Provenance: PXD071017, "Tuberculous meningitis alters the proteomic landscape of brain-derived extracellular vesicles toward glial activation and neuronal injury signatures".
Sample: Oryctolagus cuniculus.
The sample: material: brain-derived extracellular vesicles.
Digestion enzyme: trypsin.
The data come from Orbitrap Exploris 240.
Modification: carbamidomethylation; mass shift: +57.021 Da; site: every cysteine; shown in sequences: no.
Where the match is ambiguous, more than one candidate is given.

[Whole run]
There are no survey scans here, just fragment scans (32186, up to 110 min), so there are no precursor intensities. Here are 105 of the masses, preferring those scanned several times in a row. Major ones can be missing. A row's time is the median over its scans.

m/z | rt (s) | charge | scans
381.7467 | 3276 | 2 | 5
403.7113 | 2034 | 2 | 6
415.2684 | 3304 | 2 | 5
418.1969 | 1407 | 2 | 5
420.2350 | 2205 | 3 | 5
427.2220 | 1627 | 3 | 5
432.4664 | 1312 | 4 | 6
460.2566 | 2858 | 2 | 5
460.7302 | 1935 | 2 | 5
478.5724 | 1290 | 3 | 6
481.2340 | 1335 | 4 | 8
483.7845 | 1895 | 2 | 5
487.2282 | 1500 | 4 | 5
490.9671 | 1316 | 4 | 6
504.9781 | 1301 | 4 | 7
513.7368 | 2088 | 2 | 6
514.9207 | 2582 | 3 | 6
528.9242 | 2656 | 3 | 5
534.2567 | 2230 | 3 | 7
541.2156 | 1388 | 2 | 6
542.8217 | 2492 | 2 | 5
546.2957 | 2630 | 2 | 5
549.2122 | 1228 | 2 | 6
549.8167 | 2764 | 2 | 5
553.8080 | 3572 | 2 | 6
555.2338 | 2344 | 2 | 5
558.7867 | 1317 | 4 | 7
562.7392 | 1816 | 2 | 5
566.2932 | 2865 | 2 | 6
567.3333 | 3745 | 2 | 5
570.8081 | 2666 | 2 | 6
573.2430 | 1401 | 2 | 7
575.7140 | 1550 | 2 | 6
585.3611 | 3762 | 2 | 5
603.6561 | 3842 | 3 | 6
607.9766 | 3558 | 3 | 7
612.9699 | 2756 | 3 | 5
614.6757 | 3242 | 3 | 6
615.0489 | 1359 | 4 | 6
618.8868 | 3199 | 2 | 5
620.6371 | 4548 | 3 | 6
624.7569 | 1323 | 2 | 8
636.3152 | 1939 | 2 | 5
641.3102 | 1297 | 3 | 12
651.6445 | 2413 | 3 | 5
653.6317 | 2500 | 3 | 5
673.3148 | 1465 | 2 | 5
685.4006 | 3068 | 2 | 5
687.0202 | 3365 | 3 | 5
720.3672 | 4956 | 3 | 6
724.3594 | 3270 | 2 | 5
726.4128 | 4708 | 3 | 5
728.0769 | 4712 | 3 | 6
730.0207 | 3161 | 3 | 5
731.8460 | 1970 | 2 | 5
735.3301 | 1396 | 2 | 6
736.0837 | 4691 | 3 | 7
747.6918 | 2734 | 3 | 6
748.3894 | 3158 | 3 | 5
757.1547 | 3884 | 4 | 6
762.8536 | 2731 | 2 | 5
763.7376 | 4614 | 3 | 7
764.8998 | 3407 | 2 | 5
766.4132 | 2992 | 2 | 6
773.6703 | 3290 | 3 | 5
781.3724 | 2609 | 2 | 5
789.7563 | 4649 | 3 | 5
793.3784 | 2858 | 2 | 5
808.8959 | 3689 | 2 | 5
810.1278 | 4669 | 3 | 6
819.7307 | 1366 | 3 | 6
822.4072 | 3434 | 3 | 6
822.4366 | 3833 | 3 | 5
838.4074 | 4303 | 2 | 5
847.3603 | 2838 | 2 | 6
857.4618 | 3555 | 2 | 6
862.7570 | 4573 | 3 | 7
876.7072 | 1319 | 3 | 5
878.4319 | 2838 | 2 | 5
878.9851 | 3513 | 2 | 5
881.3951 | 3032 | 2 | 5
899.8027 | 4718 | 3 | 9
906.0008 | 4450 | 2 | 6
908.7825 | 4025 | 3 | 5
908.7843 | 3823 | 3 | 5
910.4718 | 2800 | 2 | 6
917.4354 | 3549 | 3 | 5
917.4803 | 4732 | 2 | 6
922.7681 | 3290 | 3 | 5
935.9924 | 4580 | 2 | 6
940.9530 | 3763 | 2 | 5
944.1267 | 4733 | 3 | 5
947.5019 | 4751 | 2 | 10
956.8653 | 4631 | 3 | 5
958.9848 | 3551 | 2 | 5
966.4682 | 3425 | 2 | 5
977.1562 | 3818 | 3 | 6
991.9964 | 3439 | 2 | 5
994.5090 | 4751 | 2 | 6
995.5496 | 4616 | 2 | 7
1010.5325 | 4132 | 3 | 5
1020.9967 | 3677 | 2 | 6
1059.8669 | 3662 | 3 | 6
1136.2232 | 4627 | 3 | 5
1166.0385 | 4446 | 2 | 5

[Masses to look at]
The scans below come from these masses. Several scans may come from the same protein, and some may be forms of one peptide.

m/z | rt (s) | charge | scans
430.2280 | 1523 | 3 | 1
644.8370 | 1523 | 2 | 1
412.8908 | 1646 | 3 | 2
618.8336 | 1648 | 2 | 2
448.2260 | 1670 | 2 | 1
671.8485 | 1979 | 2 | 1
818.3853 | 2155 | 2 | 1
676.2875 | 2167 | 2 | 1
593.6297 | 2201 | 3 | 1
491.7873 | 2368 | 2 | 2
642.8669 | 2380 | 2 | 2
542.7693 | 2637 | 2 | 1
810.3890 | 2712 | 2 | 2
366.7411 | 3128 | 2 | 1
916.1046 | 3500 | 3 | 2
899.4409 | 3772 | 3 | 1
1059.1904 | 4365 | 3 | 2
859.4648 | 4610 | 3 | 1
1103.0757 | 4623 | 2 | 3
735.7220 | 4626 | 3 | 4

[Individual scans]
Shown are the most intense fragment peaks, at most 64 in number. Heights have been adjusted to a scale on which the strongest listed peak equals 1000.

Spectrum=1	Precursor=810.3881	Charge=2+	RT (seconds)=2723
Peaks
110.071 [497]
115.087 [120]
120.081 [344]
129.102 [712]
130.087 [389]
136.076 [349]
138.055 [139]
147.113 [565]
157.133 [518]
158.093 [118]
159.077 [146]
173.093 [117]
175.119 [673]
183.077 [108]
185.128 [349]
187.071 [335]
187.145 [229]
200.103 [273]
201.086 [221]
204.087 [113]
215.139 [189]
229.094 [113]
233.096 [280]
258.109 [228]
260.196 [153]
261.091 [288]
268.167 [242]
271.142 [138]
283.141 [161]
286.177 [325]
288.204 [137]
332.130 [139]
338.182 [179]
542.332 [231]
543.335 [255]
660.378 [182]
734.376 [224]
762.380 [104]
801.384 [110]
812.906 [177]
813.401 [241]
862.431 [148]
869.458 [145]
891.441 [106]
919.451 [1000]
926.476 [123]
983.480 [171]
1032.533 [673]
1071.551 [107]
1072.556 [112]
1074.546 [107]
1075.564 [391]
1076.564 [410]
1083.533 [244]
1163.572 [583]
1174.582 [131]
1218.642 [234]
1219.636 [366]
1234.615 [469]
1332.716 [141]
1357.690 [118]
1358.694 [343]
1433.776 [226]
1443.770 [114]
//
Plausible peptides:
1. GEAQAMLGQSTEELR | very strong, 99%
Source protein: Apolipoprotein E (D5G340)
Assigned peaks: 919.451 = y8; 1032.533 = y9; 175.119 = y1; 1163.572 = y10; 1234.615 = y11; 187.071 = b2; 258.109 = b3; 734.376 = y6; 862.431 = y7; 159.077 = a2; 271.142 = int. AQA; 288.204 = y2; 158.093 = y1-NH3; 801.384 = precursor-H2O^2+

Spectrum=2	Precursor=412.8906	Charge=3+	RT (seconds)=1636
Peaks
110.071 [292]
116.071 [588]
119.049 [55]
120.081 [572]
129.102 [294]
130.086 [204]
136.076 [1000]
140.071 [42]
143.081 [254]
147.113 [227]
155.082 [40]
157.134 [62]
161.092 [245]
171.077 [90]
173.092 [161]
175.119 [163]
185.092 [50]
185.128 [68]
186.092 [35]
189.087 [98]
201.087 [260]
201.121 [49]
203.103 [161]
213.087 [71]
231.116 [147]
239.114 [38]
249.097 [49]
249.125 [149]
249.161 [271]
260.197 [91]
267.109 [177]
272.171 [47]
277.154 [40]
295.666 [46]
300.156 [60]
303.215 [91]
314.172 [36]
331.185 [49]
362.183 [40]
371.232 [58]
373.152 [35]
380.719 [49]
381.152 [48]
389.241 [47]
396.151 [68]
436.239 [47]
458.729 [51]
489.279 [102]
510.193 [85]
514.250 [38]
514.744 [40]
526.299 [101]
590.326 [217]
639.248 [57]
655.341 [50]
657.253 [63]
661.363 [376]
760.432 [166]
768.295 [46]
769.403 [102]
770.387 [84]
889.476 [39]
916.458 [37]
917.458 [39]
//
Plausible peptides:
1. YLAEVATGEKR | very strong, 99%
Source protein: Tyrosine 3-monooxygenase/tryptophan 5-monooxygenase activation protein gamma (YWHAG, G1TZP0)
Assigned peaks: 136.076 = immonium Y; 661.363 = y6; 249.161 = a2; 590.326 = y5; 760.432 = y7; 175.119 = y1; 489.279 = y4; 303.215 = y2; 300.156 = int. AEV; 331.185 = y6^2+; 380.719 = y7^2+; 436.239 = y8-H2O^2+; 295.666 = y5^2+; 277.154 = b2; 889.476 = y8; 314.172 = int. LAE
Probable second peptide in the scan: STEFNEHELK/3 at m/z 411.86, with 147.113 = y1; 189.087 = b2; 260.197 = y2; 389.241 = y3; 526.299 = y4; 655.341 = y5; 916.458 = y7

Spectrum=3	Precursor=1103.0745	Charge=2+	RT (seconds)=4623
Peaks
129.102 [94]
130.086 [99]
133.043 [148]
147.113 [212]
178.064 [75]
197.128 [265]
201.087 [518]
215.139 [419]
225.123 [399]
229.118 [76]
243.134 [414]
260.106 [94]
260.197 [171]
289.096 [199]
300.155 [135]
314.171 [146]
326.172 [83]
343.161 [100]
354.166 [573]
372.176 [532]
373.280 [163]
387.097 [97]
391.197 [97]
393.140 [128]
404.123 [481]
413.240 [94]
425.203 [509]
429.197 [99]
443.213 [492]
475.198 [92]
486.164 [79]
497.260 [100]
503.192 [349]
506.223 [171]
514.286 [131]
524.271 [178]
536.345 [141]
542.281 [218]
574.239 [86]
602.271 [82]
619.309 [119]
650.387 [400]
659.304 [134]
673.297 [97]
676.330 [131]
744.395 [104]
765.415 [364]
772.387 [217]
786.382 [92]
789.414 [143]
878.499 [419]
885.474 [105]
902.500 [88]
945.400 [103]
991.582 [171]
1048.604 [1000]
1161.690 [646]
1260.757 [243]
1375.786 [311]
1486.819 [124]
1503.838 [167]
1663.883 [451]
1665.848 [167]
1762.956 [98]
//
Plausible peptides:
1. ELEAVCQDVLGLLDNYLIK | very strong, 99%
Source protein: Tyrosine 3-monooxygenase/tryptophan 5-monooxygenase activation protein gamma (YWHAG, G1TZP0)
Assigned peaks: 1048.604 = y9; 1161.690 = y10; 354.166 = b3-H2O; 372.176 = b3; 201.087 = int. EA; 425.203 = b4-H2O; 443.213 = b4; 404.123 = int. CQD; 1663.883 = y14; 878.499 = y7; 215.139 = a2; 243.134 = b2; 650.387 = y5; 225.123 = b2-H2O; 765.415 = y6; 503.192 = int. VCQD; 1375.786 = y12; 1260.757 = y11; 542.281 = b5; 147.113 = y1; 289.096 = int. CQ; 524.271 = b5-H2O; 991.582 = y8; 260.197 = y2; 506.223 = int. LDNY; 1503.838 = y13; 373.280 = y3; 133.043 = immonium C(cam); 314.171 = int. LEA; 536.345 = y4; 300.155 = int. EAV; 514.286 = a5; 393.140 = int. DNY; 1486.819 = y13-NH3; 945.400 = b8; 343.161 = int. QDV; 130.086 = y1-NH3; 1762.956 = y15; 391.197 = int. NYL; 260.106 = int. VC; 413.240 = int. LEAV; 129.102 = y1-H2O; 229.118 = int. LD

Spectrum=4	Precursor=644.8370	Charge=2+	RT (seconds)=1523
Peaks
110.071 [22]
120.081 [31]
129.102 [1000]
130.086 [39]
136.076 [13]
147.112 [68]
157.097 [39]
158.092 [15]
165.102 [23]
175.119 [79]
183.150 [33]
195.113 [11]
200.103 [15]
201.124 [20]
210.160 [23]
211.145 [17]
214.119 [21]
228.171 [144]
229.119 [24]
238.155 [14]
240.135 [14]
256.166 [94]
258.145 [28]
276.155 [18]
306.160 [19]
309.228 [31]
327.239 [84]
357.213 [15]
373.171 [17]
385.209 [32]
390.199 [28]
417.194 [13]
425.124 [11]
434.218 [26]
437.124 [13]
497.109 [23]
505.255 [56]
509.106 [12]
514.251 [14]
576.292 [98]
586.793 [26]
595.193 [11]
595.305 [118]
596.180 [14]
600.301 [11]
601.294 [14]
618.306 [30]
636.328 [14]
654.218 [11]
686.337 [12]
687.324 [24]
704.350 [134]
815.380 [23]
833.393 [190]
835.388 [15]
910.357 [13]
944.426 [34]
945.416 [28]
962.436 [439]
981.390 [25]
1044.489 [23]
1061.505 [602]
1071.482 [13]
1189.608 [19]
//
Plausible peptides:
1. VKVEEQAAQMR | very strong, 99%
Source protein: Apolipoprotein E (D5G340)
Assigned peaks: 1061.505 = y9; 962.436 = y8; 833.393 = y7; 228.171 = b2; 704.350 = y6; 595.305 = y10^2+; 576.292 = y5; 327.239 = b3; 175.119 = y1; 505.255 = y4; 944.426 = y8-H2O; 309.228 = b3-H2O; 945.416 = y8-NH3; 434.218 = y3; 586.793 = y10-NH3^2+; 687.324 = y6-NH3; 229.119 = int. VE; 210.160 = b2-H2O; 815.380 = y7-H2O; 201.124 = int. VE-CO; 306.160 = y2; 1189.608 = y10; 211.145 = b2-NH3; 200.103 = int. QA; 357.213 = int. KVE; 158.092 = y1-NH3; 636.328 = precursor-NH3^2+

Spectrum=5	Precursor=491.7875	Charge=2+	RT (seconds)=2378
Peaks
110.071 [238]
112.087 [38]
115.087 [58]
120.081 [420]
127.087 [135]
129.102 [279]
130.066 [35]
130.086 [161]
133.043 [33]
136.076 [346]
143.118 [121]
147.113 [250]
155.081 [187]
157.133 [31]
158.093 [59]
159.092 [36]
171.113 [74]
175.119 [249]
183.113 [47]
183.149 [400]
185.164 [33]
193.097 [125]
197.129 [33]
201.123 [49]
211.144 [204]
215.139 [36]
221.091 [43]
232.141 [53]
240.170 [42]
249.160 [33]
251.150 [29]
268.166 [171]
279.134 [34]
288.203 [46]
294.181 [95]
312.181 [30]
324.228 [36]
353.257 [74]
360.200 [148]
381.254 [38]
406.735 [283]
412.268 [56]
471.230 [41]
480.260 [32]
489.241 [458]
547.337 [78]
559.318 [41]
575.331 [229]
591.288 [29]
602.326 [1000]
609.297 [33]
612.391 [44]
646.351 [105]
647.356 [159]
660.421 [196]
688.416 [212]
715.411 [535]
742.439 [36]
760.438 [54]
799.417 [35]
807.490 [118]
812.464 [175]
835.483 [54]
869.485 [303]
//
Plausible peptides:
1. LGPLLEQGR | very strong, 99%
Source protein: Apolipoprotein E (D5G340)
Assigned peaks: 602.326 = y5; 715.411 = y6; 489.241 = y4; 183.149 = int. PL-CO; 869.485 = y8; 406.735 = y7^2+; 175.119 = y1; 211.144 = int. PL; 155.081 = int. GP; 812.464 = y7; 268.166 = b3; 360.200 = y3; 127.087 = int. GP-CO; 143.118 = a2; 353.257 = a4; 171.113 = b2; 158.093 = y1-NH3; 232.141 = y2; 240.170 = a3; 471.230 = y4-H2O; 381.254 = b4; 112.087 = immonium R-NH3; 324.228 = int. PLL

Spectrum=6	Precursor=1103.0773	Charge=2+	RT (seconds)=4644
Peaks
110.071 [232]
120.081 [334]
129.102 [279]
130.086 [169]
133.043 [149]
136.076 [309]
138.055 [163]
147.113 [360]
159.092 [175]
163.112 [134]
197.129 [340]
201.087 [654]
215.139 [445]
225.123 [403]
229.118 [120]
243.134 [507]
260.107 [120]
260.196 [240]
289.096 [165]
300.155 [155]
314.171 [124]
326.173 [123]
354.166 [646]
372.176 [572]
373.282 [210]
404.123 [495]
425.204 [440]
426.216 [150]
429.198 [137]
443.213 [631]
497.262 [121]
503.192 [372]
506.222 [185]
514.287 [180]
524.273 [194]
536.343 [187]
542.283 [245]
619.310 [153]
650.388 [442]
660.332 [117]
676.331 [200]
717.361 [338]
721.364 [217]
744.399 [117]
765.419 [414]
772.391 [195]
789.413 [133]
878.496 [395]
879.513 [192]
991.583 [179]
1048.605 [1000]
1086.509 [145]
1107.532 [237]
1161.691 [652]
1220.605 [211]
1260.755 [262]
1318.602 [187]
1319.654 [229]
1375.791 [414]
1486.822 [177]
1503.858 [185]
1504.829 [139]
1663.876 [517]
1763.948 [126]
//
The same precursor as scan 3 and at about the same time. The peaks in common include that scan's y7, y8, y9, y10, y11, y12, y13 and y14.
Plausible peptides:
1. ELEAVCQDVLGLLDNYLIK | very strong, 99%
Source protein: Tyrosine 3-monooxygenase/tryptophan 5-monooxygenase activation protein gamma (YWHAG, G1TZP0)
Assigned peaks: 1048.605 = y9; 201.087 = int. EA; 1161.691 = y10; 354.166 = b3-H2O; 443.213 = b4; 372.176 = b3; 1663.876 = y14; 243.134 = b2; 404.123 = int. CQD; 215.139 = a2; 650.388 = y5; 425.204 = b4-H2O; 765.419 = y6; 1375.791 = y12; 225.123 = b2-H2O; 878.496 = y7; 503.192 = int. VCQD; 147.113 = y1; 136.076 = immonium Y; 129.102 = y1-H2O; 1260.755 = y11; 542.283 = b5; 260.196 = y2; 373.282 = y3; 524.273 = b5-H2O; 536.343 = y4; 506.222 = int. LDNY; 1503.858 = y13; 514.287 = a5; 991.583 = y8; 1486.822 = y13-NH3; 130.086 = y1-NH3; 289.096 = int. CQ; 300.155 = int. EAV; 133.043 = immonium C(cam); 314.171 = int. LEA; 260.107 = int. VC; 229.118 = int. LD

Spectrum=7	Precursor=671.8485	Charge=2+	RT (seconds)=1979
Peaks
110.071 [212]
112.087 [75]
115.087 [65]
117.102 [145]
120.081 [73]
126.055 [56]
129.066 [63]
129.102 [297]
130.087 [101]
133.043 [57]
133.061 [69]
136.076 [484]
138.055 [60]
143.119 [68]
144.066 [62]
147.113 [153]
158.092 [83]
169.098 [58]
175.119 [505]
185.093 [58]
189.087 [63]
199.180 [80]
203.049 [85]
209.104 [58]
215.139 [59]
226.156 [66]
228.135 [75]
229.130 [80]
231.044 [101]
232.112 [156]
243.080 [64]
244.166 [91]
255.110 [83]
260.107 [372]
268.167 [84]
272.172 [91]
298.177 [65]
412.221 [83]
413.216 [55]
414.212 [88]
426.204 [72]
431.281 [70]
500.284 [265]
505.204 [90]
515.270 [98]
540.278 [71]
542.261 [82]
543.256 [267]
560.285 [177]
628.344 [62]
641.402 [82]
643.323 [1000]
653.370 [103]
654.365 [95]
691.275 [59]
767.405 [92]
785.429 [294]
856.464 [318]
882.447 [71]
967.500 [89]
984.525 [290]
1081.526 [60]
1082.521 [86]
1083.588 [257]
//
Plausible peptides:
1. VCVQAGGQLASPR | very strong, 99%
Source protein: Pulmonary surfactant-associated protein D (SFTPD, G1TK26)
Assigned peaks: 175.119 = y1; 260.107 = b2; 856.464 = y9; 785.429 = y8; 984.525 = y10; 1083.588 = y11; 232.112 = a2; 653.370 = y6-H2O; 272.172 = y2; 967.500 = y10-NH3; 158.092 = y1-NH3; 112.087 = immonium R-NH3; 133.043 = immonium C(cam); 413.216 = y4-NH3

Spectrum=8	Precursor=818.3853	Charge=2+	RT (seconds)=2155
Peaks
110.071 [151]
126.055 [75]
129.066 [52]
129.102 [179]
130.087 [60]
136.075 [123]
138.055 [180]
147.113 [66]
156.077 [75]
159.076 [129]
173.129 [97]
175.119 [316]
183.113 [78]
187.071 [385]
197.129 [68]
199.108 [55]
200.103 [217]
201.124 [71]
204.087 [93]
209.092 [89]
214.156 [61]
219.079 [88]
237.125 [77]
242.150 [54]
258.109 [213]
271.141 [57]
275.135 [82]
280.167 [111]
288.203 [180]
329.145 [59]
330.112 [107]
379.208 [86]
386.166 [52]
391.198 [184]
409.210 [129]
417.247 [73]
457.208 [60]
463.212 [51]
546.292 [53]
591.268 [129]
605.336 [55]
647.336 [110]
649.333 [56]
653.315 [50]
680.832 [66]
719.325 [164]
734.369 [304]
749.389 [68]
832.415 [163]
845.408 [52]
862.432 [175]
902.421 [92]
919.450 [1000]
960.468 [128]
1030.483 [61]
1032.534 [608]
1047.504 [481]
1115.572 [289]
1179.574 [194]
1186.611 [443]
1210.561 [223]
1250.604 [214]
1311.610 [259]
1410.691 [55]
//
Compared with scan 1, the neutral mass is about 15.99 Da heavier. The peaks in common include that scan's b2, b3, y1, y2, y6, y7, y8 and y9. Shifted by that mass: scan 1's y10 to 1179.574, y11 to 1250.604.
Plausible peptides:
1. GEAQAM(ox)LGQSTEELR | very strong, 99%
Source protein: Apolipoprotein E (D5G340)
Assigned peaks: 919.450 = y8; 1032.534 = y9; 1186.611 = y11-CH4SO; 187.071 = b2; 175.119 = y1; 734.369 = y6; 1115.572 = y10-CH4SO; 200.103 = int. AQ; 1250.604 = y11; 258.109 = b3; 1179.574 = y10; 288.203 = y2; 862.432 = y7; 159.076 = a2; 647.336 = y5; 219.079 = int. AM(ox); 417.247 = y3; 680.832 = y12-H2O^2+; 457.208 = b5; 329.145 = int. EAQ; 271.141 = int. AQA; 546.292 = y4; 386.166 = b4; 845.408 = y7-NH3

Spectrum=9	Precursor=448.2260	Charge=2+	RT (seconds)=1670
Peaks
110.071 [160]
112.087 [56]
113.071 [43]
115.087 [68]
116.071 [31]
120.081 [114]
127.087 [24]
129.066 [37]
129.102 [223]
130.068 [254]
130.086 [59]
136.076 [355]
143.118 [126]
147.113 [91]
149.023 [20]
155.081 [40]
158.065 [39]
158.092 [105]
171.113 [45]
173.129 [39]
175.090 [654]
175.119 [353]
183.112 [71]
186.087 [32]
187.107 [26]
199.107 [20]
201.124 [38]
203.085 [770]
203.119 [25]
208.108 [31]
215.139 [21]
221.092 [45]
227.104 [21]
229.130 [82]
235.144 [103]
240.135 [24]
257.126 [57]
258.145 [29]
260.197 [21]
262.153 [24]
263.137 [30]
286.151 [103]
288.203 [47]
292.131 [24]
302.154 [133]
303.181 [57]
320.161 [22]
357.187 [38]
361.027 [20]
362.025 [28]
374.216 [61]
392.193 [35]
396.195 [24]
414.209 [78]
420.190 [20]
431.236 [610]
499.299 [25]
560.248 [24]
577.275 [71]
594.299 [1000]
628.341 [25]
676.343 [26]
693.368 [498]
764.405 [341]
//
Plausible peptides:
1. MAVYGAGAR | very strong, 99%
Source protein: Apolipoprotein E (D5G340)
Assigned peaks: 594.299 = y6; 203.085 = b2; 175.090 = a2; 431.236 = y5; 693.368 = y7; 136.076 = immonium Y; 175.119 = y1; 764.405 = y8; 302.154 = b3; 143.118 = int. AV-CO; 158.092 = y1-NH3; 286.151 = y3-NH3; 235.144 = int. VY-CO; 229.130 = y2-NH3; 414.209 = y5-NH3; 577.275 = y6-NH3; 374.216 = y4; 303.181 = y3; 257.126 = int. GAGA; 112.087 = immonium R-NH3; 171.113 = int. AV; 221.092 = int. YG; 357.187 = y4-NH3; 129.066 = int. GA; 186.087 = int. GAG; 263.137 = int. VY; 676.343 = y7-NH3; 292.131 = int. YGA; 320.161 = int. VYG

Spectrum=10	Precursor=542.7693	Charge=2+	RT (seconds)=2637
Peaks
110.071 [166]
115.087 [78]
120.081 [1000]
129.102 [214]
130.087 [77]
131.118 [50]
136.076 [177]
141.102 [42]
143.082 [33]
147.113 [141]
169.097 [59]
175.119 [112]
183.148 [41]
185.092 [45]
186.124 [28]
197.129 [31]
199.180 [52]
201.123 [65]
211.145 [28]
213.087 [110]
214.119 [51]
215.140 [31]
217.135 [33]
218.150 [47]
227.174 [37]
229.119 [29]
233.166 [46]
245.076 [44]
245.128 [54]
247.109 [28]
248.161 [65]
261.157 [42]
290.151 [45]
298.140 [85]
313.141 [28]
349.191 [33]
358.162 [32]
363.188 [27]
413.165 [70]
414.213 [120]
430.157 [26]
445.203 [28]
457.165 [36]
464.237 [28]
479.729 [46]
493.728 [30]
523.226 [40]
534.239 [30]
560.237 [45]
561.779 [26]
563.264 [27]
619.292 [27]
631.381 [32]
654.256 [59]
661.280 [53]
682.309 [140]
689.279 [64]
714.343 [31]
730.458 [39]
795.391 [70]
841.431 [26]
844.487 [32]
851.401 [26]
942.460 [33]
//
Plausible peptides:
1. AAFLSMTDTK | very strong, 99%
Source protein: Pulmonary surfactant-associated protein D (SFTPD, G1TK26)
Assigned peaks: 120.081 = immonium F; 129.102 = y1-H2O; 147.113 = y1; 682.309 = y6; 298.140 = y5^2+; 115.087 = a2; 130.087 = y1-NH3; 795.391 = y7; 248.161 = y2; 201.123 = int. LS; 290.151 = b3; 942.460 = y8; 143.082 = b2; 464.237 = y4; 363.188 = y3
Probable second peptide in the scan: FPAEDEFPDLSAHNNHMAK/4 at m/z 543.25, with 218.150 = y2; 245.128 = b2; 349.191 = y3; 560.237 = b5; 689.279 = b6; 851.401 = y7

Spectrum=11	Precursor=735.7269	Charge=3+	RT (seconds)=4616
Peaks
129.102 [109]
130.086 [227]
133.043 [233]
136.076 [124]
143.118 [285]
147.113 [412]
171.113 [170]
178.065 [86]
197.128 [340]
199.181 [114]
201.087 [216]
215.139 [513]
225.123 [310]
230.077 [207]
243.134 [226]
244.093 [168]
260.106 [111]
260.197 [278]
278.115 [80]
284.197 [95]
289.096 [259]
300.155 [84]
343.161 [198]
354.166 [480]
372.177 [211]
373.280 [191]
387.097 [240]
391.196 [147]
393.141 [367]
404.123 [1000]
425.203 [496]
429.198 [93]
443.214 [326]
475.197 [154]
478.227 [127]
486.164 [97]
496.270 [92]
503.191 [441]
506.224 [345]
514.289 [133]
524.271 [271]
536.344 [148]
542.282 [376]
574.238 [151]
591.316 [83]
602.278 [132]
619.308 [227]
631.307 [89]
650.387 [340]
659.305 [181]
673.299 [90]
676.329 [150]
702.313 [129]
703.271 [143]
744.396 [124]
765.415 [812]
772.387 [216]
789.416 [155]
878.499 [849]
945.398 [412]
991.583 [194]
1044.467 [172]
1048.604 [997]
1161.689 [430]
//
The same neutral mass as scan 6, at another charge and at about the same time. Recurring here: that scan's y3, y4, y5, y6, y7, y8, y9 and y10.
Plausible peptides:
1. ELEAVCQDVLGLLDNYLIK | strong, 90%
Source protein: Tyrosine 3-monooxygenase/tryptophan 5-monooxygenase activation protein gamma (YWHAG, G1TZP0)
Assigned peaks: 404.123 = int. CQD; 1048.604 = y9; 878.499 = y7; 765.415 = y6; 215.139 = a2; 425.203 = b4-H2O; 354.166 = b3-H2O; 503.191 = int. VCQD; 1161.689 = y10; 147.113 = y1; 945.398 = b8; 542.282 = b5; 393.141 = int. DNY; 506.224 = int. LDNY; 650.387 = y5; 443.214 = b4; 225.123 = b2-H2O; 143.118 = int. AV-CO; 260.197 = y2; 524.271 = b5-H2O; 289.096 = int. CQ; 133.043 = immonium C(cam); 130.086 = y1-NH3; 243.134 = b2; 201.087 = int. EA; 372.177 = b3; 230.077 = int. DN; 343.161 = int. QDV; 991.583 = y8; 373.280 = y3; 1044.467 = b9; 171.113 = int. AV; 244.093 = int. QD; 536.344 = y4; 391.196 = int. NYL; 514.289 = a5; 702.313 = b6; 136.076 = immonium Y; 260.106 = int. VC; 129.102 = y1-H2O; 284.197 = int. LGL; 300.155 = int. EAV; 278.115 = int. NY

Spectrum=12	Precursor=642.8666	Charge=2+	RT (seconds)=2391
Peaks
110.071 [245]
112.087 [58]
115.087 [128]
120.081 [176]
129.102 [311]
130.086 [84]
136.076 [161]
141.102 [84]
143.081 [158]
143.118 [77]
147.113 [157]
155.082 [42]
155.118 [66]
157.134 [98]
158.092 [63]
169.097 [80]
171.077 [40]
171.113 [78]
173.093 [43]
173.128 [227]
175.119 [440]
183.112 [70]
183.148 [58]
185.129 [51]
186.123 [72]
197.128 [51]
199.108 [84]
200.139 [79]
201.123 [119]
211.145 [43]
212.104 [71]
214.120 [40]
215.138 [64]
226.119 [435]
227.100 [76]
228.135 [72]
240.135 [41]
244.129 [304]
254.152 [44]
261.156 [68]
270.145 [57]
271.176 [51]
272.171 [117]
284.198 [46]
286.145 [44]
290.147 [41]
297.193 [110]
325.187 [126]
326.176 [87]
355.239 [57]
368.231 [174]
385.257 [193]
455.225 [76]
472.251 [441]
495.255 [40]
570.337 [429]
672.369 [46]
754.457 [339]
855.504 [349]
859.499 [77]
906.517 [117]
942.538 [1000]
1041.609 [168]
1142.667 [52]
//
Plausible peptides:
1. AATVSTLAGQPLR | very strong, 99%
Source protein: Apolipoprotein E (D5G340)
Assigned peaks: 942.538 = y9; 175.119 = y1; 226.119 = b3-H2O; 570.337 = y5; 855.504 = y8; 754.457 = y7; 244.129 = b3; 173.128 = int. TV-CO; 385.257 = y3; 368.231 = y3-NH3; 1041.609 = y10; 143.081 = b2; 115.087 = a2; 325.187 = b4-H2O; 201.123 = int. TV; 157.134 = int. LA-CO; 183.112 = int. TV-H2O; 215.138 = int. TL; 158.092 = y1-NH3; 183.148 = int. PL-CO; 112.087 = immonium R-NH3; 197.128 = int. TL-H2O; 185.129 = int. LA; 271.176 = y2-NH3; 173.093 = int. AT; 211.145 = int. PL; 155.082 = int. AT-H2O

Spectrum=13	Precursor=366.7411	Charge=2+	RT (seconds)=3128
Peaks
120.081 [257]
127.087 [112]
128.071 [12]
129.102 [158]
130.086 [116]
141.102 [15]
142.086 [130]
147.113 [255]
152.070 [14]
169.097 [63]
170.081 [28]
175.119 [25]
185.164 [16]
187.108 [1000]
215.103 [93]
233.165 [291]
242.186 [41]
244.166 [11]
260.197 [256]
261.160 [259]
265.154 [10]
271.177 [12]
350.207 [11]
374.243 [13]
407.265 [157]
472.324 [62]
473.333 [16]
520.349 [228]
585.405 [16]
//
Plausible peptides: unidentified

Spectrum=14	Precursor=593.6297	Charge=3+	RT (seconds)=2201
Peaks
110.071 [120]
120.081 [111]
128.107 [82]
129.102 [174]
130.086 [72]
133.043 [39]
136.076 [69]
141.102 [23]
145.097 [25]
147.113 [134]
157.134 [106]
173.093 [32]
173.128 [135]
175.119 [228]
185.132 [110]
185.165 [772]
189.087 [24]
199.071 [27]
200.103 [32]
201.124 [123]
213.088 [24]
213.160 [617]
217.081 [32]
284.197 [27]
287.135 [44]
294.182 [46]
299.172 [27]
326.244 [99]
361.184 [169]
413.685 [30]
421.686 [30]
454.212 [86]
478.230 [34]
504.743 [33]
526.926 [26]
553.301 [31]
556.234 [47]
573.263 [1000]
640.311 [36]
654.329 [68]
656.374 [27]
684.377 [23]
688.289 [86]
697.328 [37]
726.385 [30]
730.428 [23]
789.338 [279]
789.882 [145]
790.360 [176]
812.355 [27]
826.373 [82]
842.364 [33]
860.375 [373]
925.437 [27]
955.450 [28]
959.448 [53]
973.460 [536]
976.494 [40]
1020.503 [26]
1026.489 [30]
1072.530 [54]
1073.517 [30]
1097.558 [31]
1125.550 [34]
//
Plausible peptides:
1. VTPQREEGEVTVCFK | strong, 90%
Source protein: Dynactin subunit 4 (DCTN4, A0A5F9DUE3)
Assigned peaks: 129.102 = y1-H2O; 789.882 = y13^2+; 173.128 = a2; 147.113 = y1; 201.124 = b2; 120.081 = immonium F; 454.212 = y3; 130.086 = y1-NH3; 654.329 = y5; 294.182 = y2; 133.043 = immonium C(cam); 1125.550 = b10; 504.743 = b9-H2O^2+; 1097.558 = a10; 1026.489 = b9; 526.926 = y13^3+
Probable second peptide in the scan: IVLATDPDADR/2 at m/z 593.31, with 175.119 = y1; 213.160 = b2; 326.244 = b3; 361.184 = y3; 573.263 = y5; 688.289 = y6; 789.338 = y7; 860.375 = y8; 973.460 = y9; 1072.530 = y10

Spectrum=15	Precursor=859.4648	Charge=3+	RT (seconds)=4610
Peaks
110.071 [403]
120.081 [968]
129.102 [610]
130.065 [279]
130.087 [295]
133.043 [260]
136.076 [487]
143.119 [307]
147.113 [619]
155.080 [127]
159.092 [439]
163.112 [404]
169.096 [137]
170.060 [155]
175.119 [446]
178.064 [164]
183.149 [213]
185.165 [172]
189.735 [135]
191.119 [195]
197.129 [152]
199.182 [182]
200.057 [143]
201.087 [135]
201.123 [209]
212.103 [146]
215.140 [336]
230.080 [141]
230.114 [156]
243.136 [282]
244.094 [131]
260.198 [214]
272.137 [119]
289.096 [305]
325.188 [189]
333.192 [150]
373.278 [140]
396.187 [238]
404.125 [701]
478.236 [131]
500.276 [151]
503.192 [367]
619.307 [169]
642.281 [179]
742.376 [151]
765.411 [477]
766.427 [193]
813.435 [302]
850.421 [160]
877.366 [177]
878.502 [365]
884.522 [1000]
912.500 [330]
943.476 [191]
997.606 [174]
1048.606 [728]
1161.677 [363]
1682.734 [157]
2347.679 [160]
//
Plausible peptides:
1. IEKELEAVCQDVLGLLDNYLIK selected as M+1 | very strong, 98%
Source protein: Tyrosine 3-monooxygenase/tryptophan 5-monooxygenase activation protein gamma (YWHAG, G1TZP0)
Assigned peaks: 1048.606 = y9; 404.125 = int. CQD; 147.113 = y1; 129.102 = y1-H2O; 136.076 = immonium Y; 765.411 = y6; 503.192 = int. VCQD; 878.502 = y7; 1161.677 = y10; 215.140 = a2; 912.500 = b8; 813.435 = b7; 130.087 = y1-NH3; 243.136 = b2; 133.043 = immonium C(cam); 260.198 = y2; 500.276 = b4; 373.278 = y3

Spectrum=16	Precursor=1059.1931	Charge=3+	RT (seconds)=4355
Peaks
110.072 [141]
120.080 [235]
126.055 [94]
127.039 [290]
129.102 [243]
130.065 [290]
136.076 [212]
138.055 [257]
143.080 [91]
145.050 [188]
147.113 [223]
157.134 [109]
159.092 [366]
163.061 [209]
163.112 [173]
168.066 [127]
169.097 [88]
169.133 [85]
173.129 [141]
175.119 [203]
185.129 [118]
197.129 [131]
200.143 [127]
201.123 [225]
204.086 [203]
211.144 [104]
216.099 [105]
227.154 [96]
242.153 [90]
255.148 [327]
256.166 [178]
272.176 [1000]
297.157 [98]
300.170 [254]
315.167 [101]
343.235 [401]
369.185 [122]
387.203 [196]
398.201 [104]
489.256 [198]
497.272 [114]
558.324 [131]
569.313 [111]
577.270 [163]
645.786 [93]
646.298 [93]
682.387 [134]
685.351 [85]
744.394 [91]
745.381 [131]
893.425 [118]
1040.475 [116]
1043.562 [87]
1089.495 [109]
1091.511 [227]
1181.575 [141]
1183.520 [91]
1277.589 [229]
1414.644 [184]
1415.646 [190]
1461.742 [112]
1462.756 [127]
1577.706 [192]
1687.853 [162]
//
Plausible peptides: not identified
Part of the spectrum fits: WISLNTVALVTDNAVYHWSMEGESQPVK/3 at m/z 1058.86, with 147.113 = y1; 300.170 = b2; 343.235 = y3; 387.203 = b3; 558.324 = y5; 744.394 = y7; 1277.589 = y11; 1414.644 = y12; 1577.706 = y13

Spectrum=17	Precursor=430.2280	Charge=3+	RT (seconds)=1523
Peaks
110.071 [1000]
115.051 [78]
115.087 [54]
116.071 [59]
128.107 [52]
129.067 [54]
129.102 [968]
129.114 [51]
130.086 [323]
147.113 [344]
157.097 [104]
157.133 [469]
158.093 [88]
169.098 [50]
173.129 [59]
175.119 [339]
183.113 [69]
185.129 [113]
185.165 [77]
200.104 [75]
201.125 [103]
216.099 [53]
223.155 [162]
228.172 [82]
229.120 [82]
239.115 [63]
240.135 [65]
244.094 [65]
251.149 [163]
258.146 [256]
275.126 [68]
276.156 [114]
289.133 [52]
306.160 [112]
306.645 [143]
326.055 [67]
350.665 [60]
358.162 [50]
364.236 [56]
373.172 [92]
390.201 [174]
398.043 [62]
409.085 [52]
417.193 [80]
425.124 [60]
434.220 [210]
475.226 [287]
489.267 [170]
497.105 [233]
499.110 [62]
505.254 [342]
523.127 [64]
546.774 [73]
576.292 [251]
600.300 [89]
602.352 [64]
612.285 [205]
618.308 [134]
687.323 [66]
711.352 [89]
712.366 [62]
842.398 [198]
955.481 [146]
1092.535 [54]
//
The same neutral mass as scan 4, at another charge and at about the same time. The peaks in common include scan 4's b2, y1, y2, y3, y4 and y5.
Plausible peptides:
1. VKVEEQAAQMR | very strong, 99%
Source protein: Apolipoprotein E (D5G340)
Assigned peaks: 505.254 = y4; 175.119 = y1; 576.292 = y5; 434.220 = y3; 306.160 = y2; 158.093 = y1-NH3; 228.172 = b2; 687.323 = y6-NH3; 289.133 = y2-NH3; 129.114 = immonium R
Probable second peptide in the scan: ALVTTHHLMVHGNER/4 at m/z 429.48, with 185.129 = b2; 475.226 = y4; 612.285 = y5; 711.352 = y6; 842.398 = y7; 955.481 = y8; 1092.535 = y9

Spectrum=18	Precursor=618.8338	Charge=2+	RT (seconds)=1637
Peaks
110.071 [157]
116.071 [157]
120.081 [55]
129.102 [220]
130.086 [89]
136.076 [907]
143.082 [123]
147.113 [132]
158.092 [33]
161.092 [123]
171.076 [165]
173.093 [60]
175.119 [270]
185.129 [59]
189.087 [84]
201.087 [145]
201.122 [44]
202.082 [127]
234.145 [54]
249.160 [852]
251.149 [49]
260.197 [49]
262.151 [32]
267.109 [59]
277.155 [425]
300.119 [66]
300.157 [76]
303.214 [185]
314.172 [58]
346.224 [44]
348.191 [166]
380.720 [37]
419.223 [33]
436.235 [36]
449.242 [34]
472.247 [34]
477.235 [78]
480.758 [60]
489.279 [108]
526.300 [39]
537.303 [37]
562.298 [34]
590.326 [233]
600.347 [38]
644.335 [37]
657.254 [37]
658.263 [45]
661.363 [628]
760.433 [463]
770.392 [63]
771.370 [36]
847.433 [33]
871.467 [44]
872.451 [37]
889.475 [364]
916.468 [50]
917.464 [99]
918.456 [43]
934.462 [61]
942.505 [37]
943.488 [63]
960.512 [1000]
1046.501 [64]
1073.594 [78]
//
The same neutral mass as scan 2, at another charge and at about the same time. The peaks in common include that scan's y1, y2, y4, y5, y6, y7, y7^2+ and y8.
Plausible peptides:
1. YLAEVATGEKR | very strong, 99%
Source protein: Tyrosine 3-monooxygenase/tryptophan 5-monooxygenase activation protein gamma (YWHAG, G1TZP0)
Assigned peaks: 960.512 = y9; 136.076 = immonium Y; 249.160 = a2; 661.363 = y6; 760.433 = y7; 277.155 = b2; 889.475 = y8; 175.119 = y1; 590.326 = y5; 303.214 = y2; 348.191 = b3; 201.087 = int. AE; 489.279 = y4; 477.235 = b4; 1073.594 = y10; 300.157 = int. AEV; 943.488 = y9-NH3; 173.093 = int. AT; 480.758 = y9^2+; 185.129 = int. LA; 314.172 = int. LAE; 871.467 = y8-H2O; 537.303 = y10^2+; 872.451 = y8-NH3; 644.335 = y6-NH3; 380.720 = y7^2+; 942.505 = y9-H2O; 436.235 = y8-H2O^2+; 449.242 = a4; 472.247 = y4-NH3; 158.092 = y1-NH3

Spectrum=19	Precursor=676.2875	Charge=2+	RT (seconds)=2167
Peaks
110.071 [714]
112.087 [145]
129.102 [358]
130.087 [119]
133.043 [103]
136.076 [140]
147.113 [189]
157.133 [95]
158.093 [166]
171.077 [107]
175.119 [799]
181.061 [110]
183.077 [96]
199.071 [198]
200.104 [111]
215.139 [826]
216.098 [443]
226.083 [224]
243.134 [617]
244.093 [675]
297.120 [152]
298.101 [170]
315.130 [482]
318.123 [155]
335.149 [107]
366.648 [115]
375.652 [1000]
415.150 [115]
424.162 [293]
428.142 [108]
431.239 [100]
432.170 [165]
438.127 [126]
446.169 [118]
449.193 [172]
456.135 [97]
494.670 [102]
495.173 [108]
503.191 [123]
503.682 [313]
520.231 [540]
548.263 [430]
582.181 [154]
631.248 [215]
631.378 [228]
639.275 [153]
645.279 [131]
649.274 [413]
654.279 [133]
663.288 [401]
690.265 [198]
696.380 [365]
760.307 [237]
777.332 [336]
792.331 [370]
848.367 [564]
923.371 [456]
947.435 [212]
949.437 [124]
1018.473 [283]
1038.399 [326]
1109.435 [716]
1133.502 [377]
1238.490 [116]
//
Plausible peptides:
1. LEADMEDVCNR | very strong, 98%
Source protein: Apolipoprotein E (D5G340)
Assigned peaks: 215.139 = a2; 175.119 = y1; 1109.435 = y9; 243.134 = b2; 923.371 = y7; 548.263 = y4; 663.288 = y5; 792.331 = y6; 1038.399 = y8; 449.193 = y3; 158.093 = y1-NH3; 432.170 = y3-NH3; 112.087 = immonium R-NH3; 645.279 = y5-H2O; 133.043 = immonium C(cam)

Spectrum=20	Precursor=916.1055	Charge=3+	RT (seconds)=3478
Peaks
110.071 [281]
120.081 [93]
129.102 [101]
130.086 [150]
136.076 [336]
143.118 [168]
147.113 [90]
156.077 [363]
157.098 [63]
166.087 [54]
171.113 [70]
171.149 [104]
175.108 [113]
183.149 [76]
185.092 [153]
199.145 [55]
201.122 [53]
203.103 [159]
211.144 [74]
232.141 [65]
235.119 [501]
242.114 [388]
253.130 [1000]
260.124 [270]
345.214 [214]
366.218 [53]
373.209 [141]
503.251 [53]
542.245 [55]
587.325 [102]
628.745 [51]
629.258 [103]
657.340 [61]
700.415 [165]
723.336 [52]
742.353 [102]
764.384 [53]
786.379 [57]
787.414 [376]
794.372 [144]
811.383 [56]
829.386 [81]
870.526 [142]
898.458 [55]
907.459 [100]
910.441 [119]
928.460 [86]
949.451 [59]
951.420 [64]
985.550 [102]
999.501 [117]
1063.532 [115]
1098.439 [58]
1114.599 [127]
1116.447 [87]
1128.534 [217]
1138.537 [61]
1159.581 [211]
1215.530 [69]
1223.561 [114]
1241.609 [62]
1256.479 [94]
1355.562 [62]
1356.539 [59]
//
Plausible peptides: none found

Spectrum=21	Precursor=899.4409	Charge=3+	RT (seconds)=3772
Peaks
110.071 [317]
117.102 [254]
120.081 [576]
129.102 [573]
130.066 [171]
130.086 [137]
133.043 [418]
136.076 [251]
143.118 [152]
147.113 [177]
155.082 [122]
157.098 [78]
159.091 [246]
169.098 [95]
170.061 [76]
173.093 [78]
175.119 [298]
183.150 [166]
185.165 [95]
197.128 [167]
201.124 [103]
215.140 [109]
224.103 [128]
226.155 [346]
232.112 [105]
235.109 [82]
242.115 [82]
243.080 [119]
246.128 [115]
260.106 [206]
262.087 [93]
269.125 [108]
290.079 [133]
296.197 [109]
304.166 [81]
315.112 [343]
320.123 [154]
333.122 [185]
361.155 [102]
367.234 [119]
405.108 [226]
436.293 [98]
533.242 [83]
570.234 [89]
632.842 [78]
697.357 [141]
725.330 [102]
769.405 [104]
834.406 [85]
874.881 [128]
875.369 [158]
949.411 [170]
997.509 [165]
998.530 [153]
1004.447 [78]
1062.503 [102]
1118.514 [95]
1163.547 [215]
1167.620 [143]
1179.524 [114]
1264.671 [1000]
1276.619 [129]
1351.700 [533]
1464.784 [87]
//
Plausible peptides:
1. ITVFGSGAGGSCVNLLTLSHYSEGNR | strong, 90%
Source protein: Neuroligin 1 (NLGN1, A0A5F9DF75)
Assigned peaks: 120.081 = immonium F; 133.043 = immonium C(cam); 110.071 = immonium H; 175.119 = y1; 136.076 = immonium Y; 1163.547 = y10; 949.411 = y8; 197.128 = b2-H2O; 1276.619 = y11; 215.140 = b2; 296.197 = b3-H2O; 725.330 = y6; 1062.503 = y9; 1118.514 = y22^2+; 304.166 = int. VFG

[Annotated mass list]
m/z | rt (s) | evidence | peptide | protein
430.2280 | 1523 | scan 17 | VKVEEQAAQMR | Apolipoprotein E (D5G340)
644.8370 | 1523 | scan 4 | VKVEEQAAQMR | Apolipoprotein E (D5G340)
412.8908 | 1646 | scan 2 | YLAEVATGEKR | YWHAG
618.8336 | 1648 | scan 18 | YLAEVATGEKR | YWHAG
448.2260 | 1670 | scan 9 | MAVYGAGAR | Apolipoprotein E (D5G340)
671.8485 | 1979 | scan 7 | VCVQAGGQLASPR | SFTPD
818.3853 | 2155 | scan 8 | GEAQAM(ox)LGQSTEELR | Apolipoprotein E (D5G340)
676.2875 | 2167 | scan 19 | LEADMEDVCNR | Apolipoprotein E (D5G340)
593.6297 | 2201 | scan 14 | VTPQREEGEVTVCFK | DCTN4
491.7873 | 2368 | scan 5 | LGPLLEQGR | Apolipoprotein E (D5G340)
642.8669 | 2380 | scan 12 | AATVSTLAGQPLR | Apolipoprotein E (D5G340)
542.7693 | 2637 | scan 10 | AAFLSMTDTK | SFTPD
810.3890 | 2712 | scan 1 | GEAQAMLGQSTEELR | Apolipoprotein E (D5G340)
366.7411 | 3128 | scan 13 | unlabelled | -
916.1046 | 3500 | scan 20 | unlabelled | -
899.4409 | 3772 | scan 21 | ITVFGSGAGGSCVNLLTLSHYSEGNR | NLGN1
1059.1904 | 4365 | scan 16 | unlabelled | -
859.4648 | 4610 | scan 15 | IEKELEAVCQDVLGLLDNYLIK selected as M+1 | YWHAG
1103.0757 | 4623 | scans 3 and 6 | ELEAVCQDVLGLLDNYLIK | YWHAG
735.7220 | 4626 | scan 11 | ELEAVCQDVLGLLDNYLIK | YWHAG

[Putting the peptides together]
- Scans 1, 4, 5, 8, 9, 12, 17 and 19: 6 peptides of Apolipoprotein E (D5G340). These scans cover residues 9-19, 25-39, 64-72, 86-94, 97-109 and 146-156 of its 170 residues.
- Scans 2, 3, 6, 11, 15 and 18: 3 peptides of Tyrosine 3-monooxygenase/tryptophan 5-monooxygenase activation protein gamma (YWHAG, G1TZP0). These scans cover residues 89-110 and 133-143 of its 247 residues.
- Scans 7 and 10: 2 peptides of Pulmonary surfactant-associated protein D (SFTPD, G1TK26). These scans cover residues 255-267 and 285-294 of its 350 residues.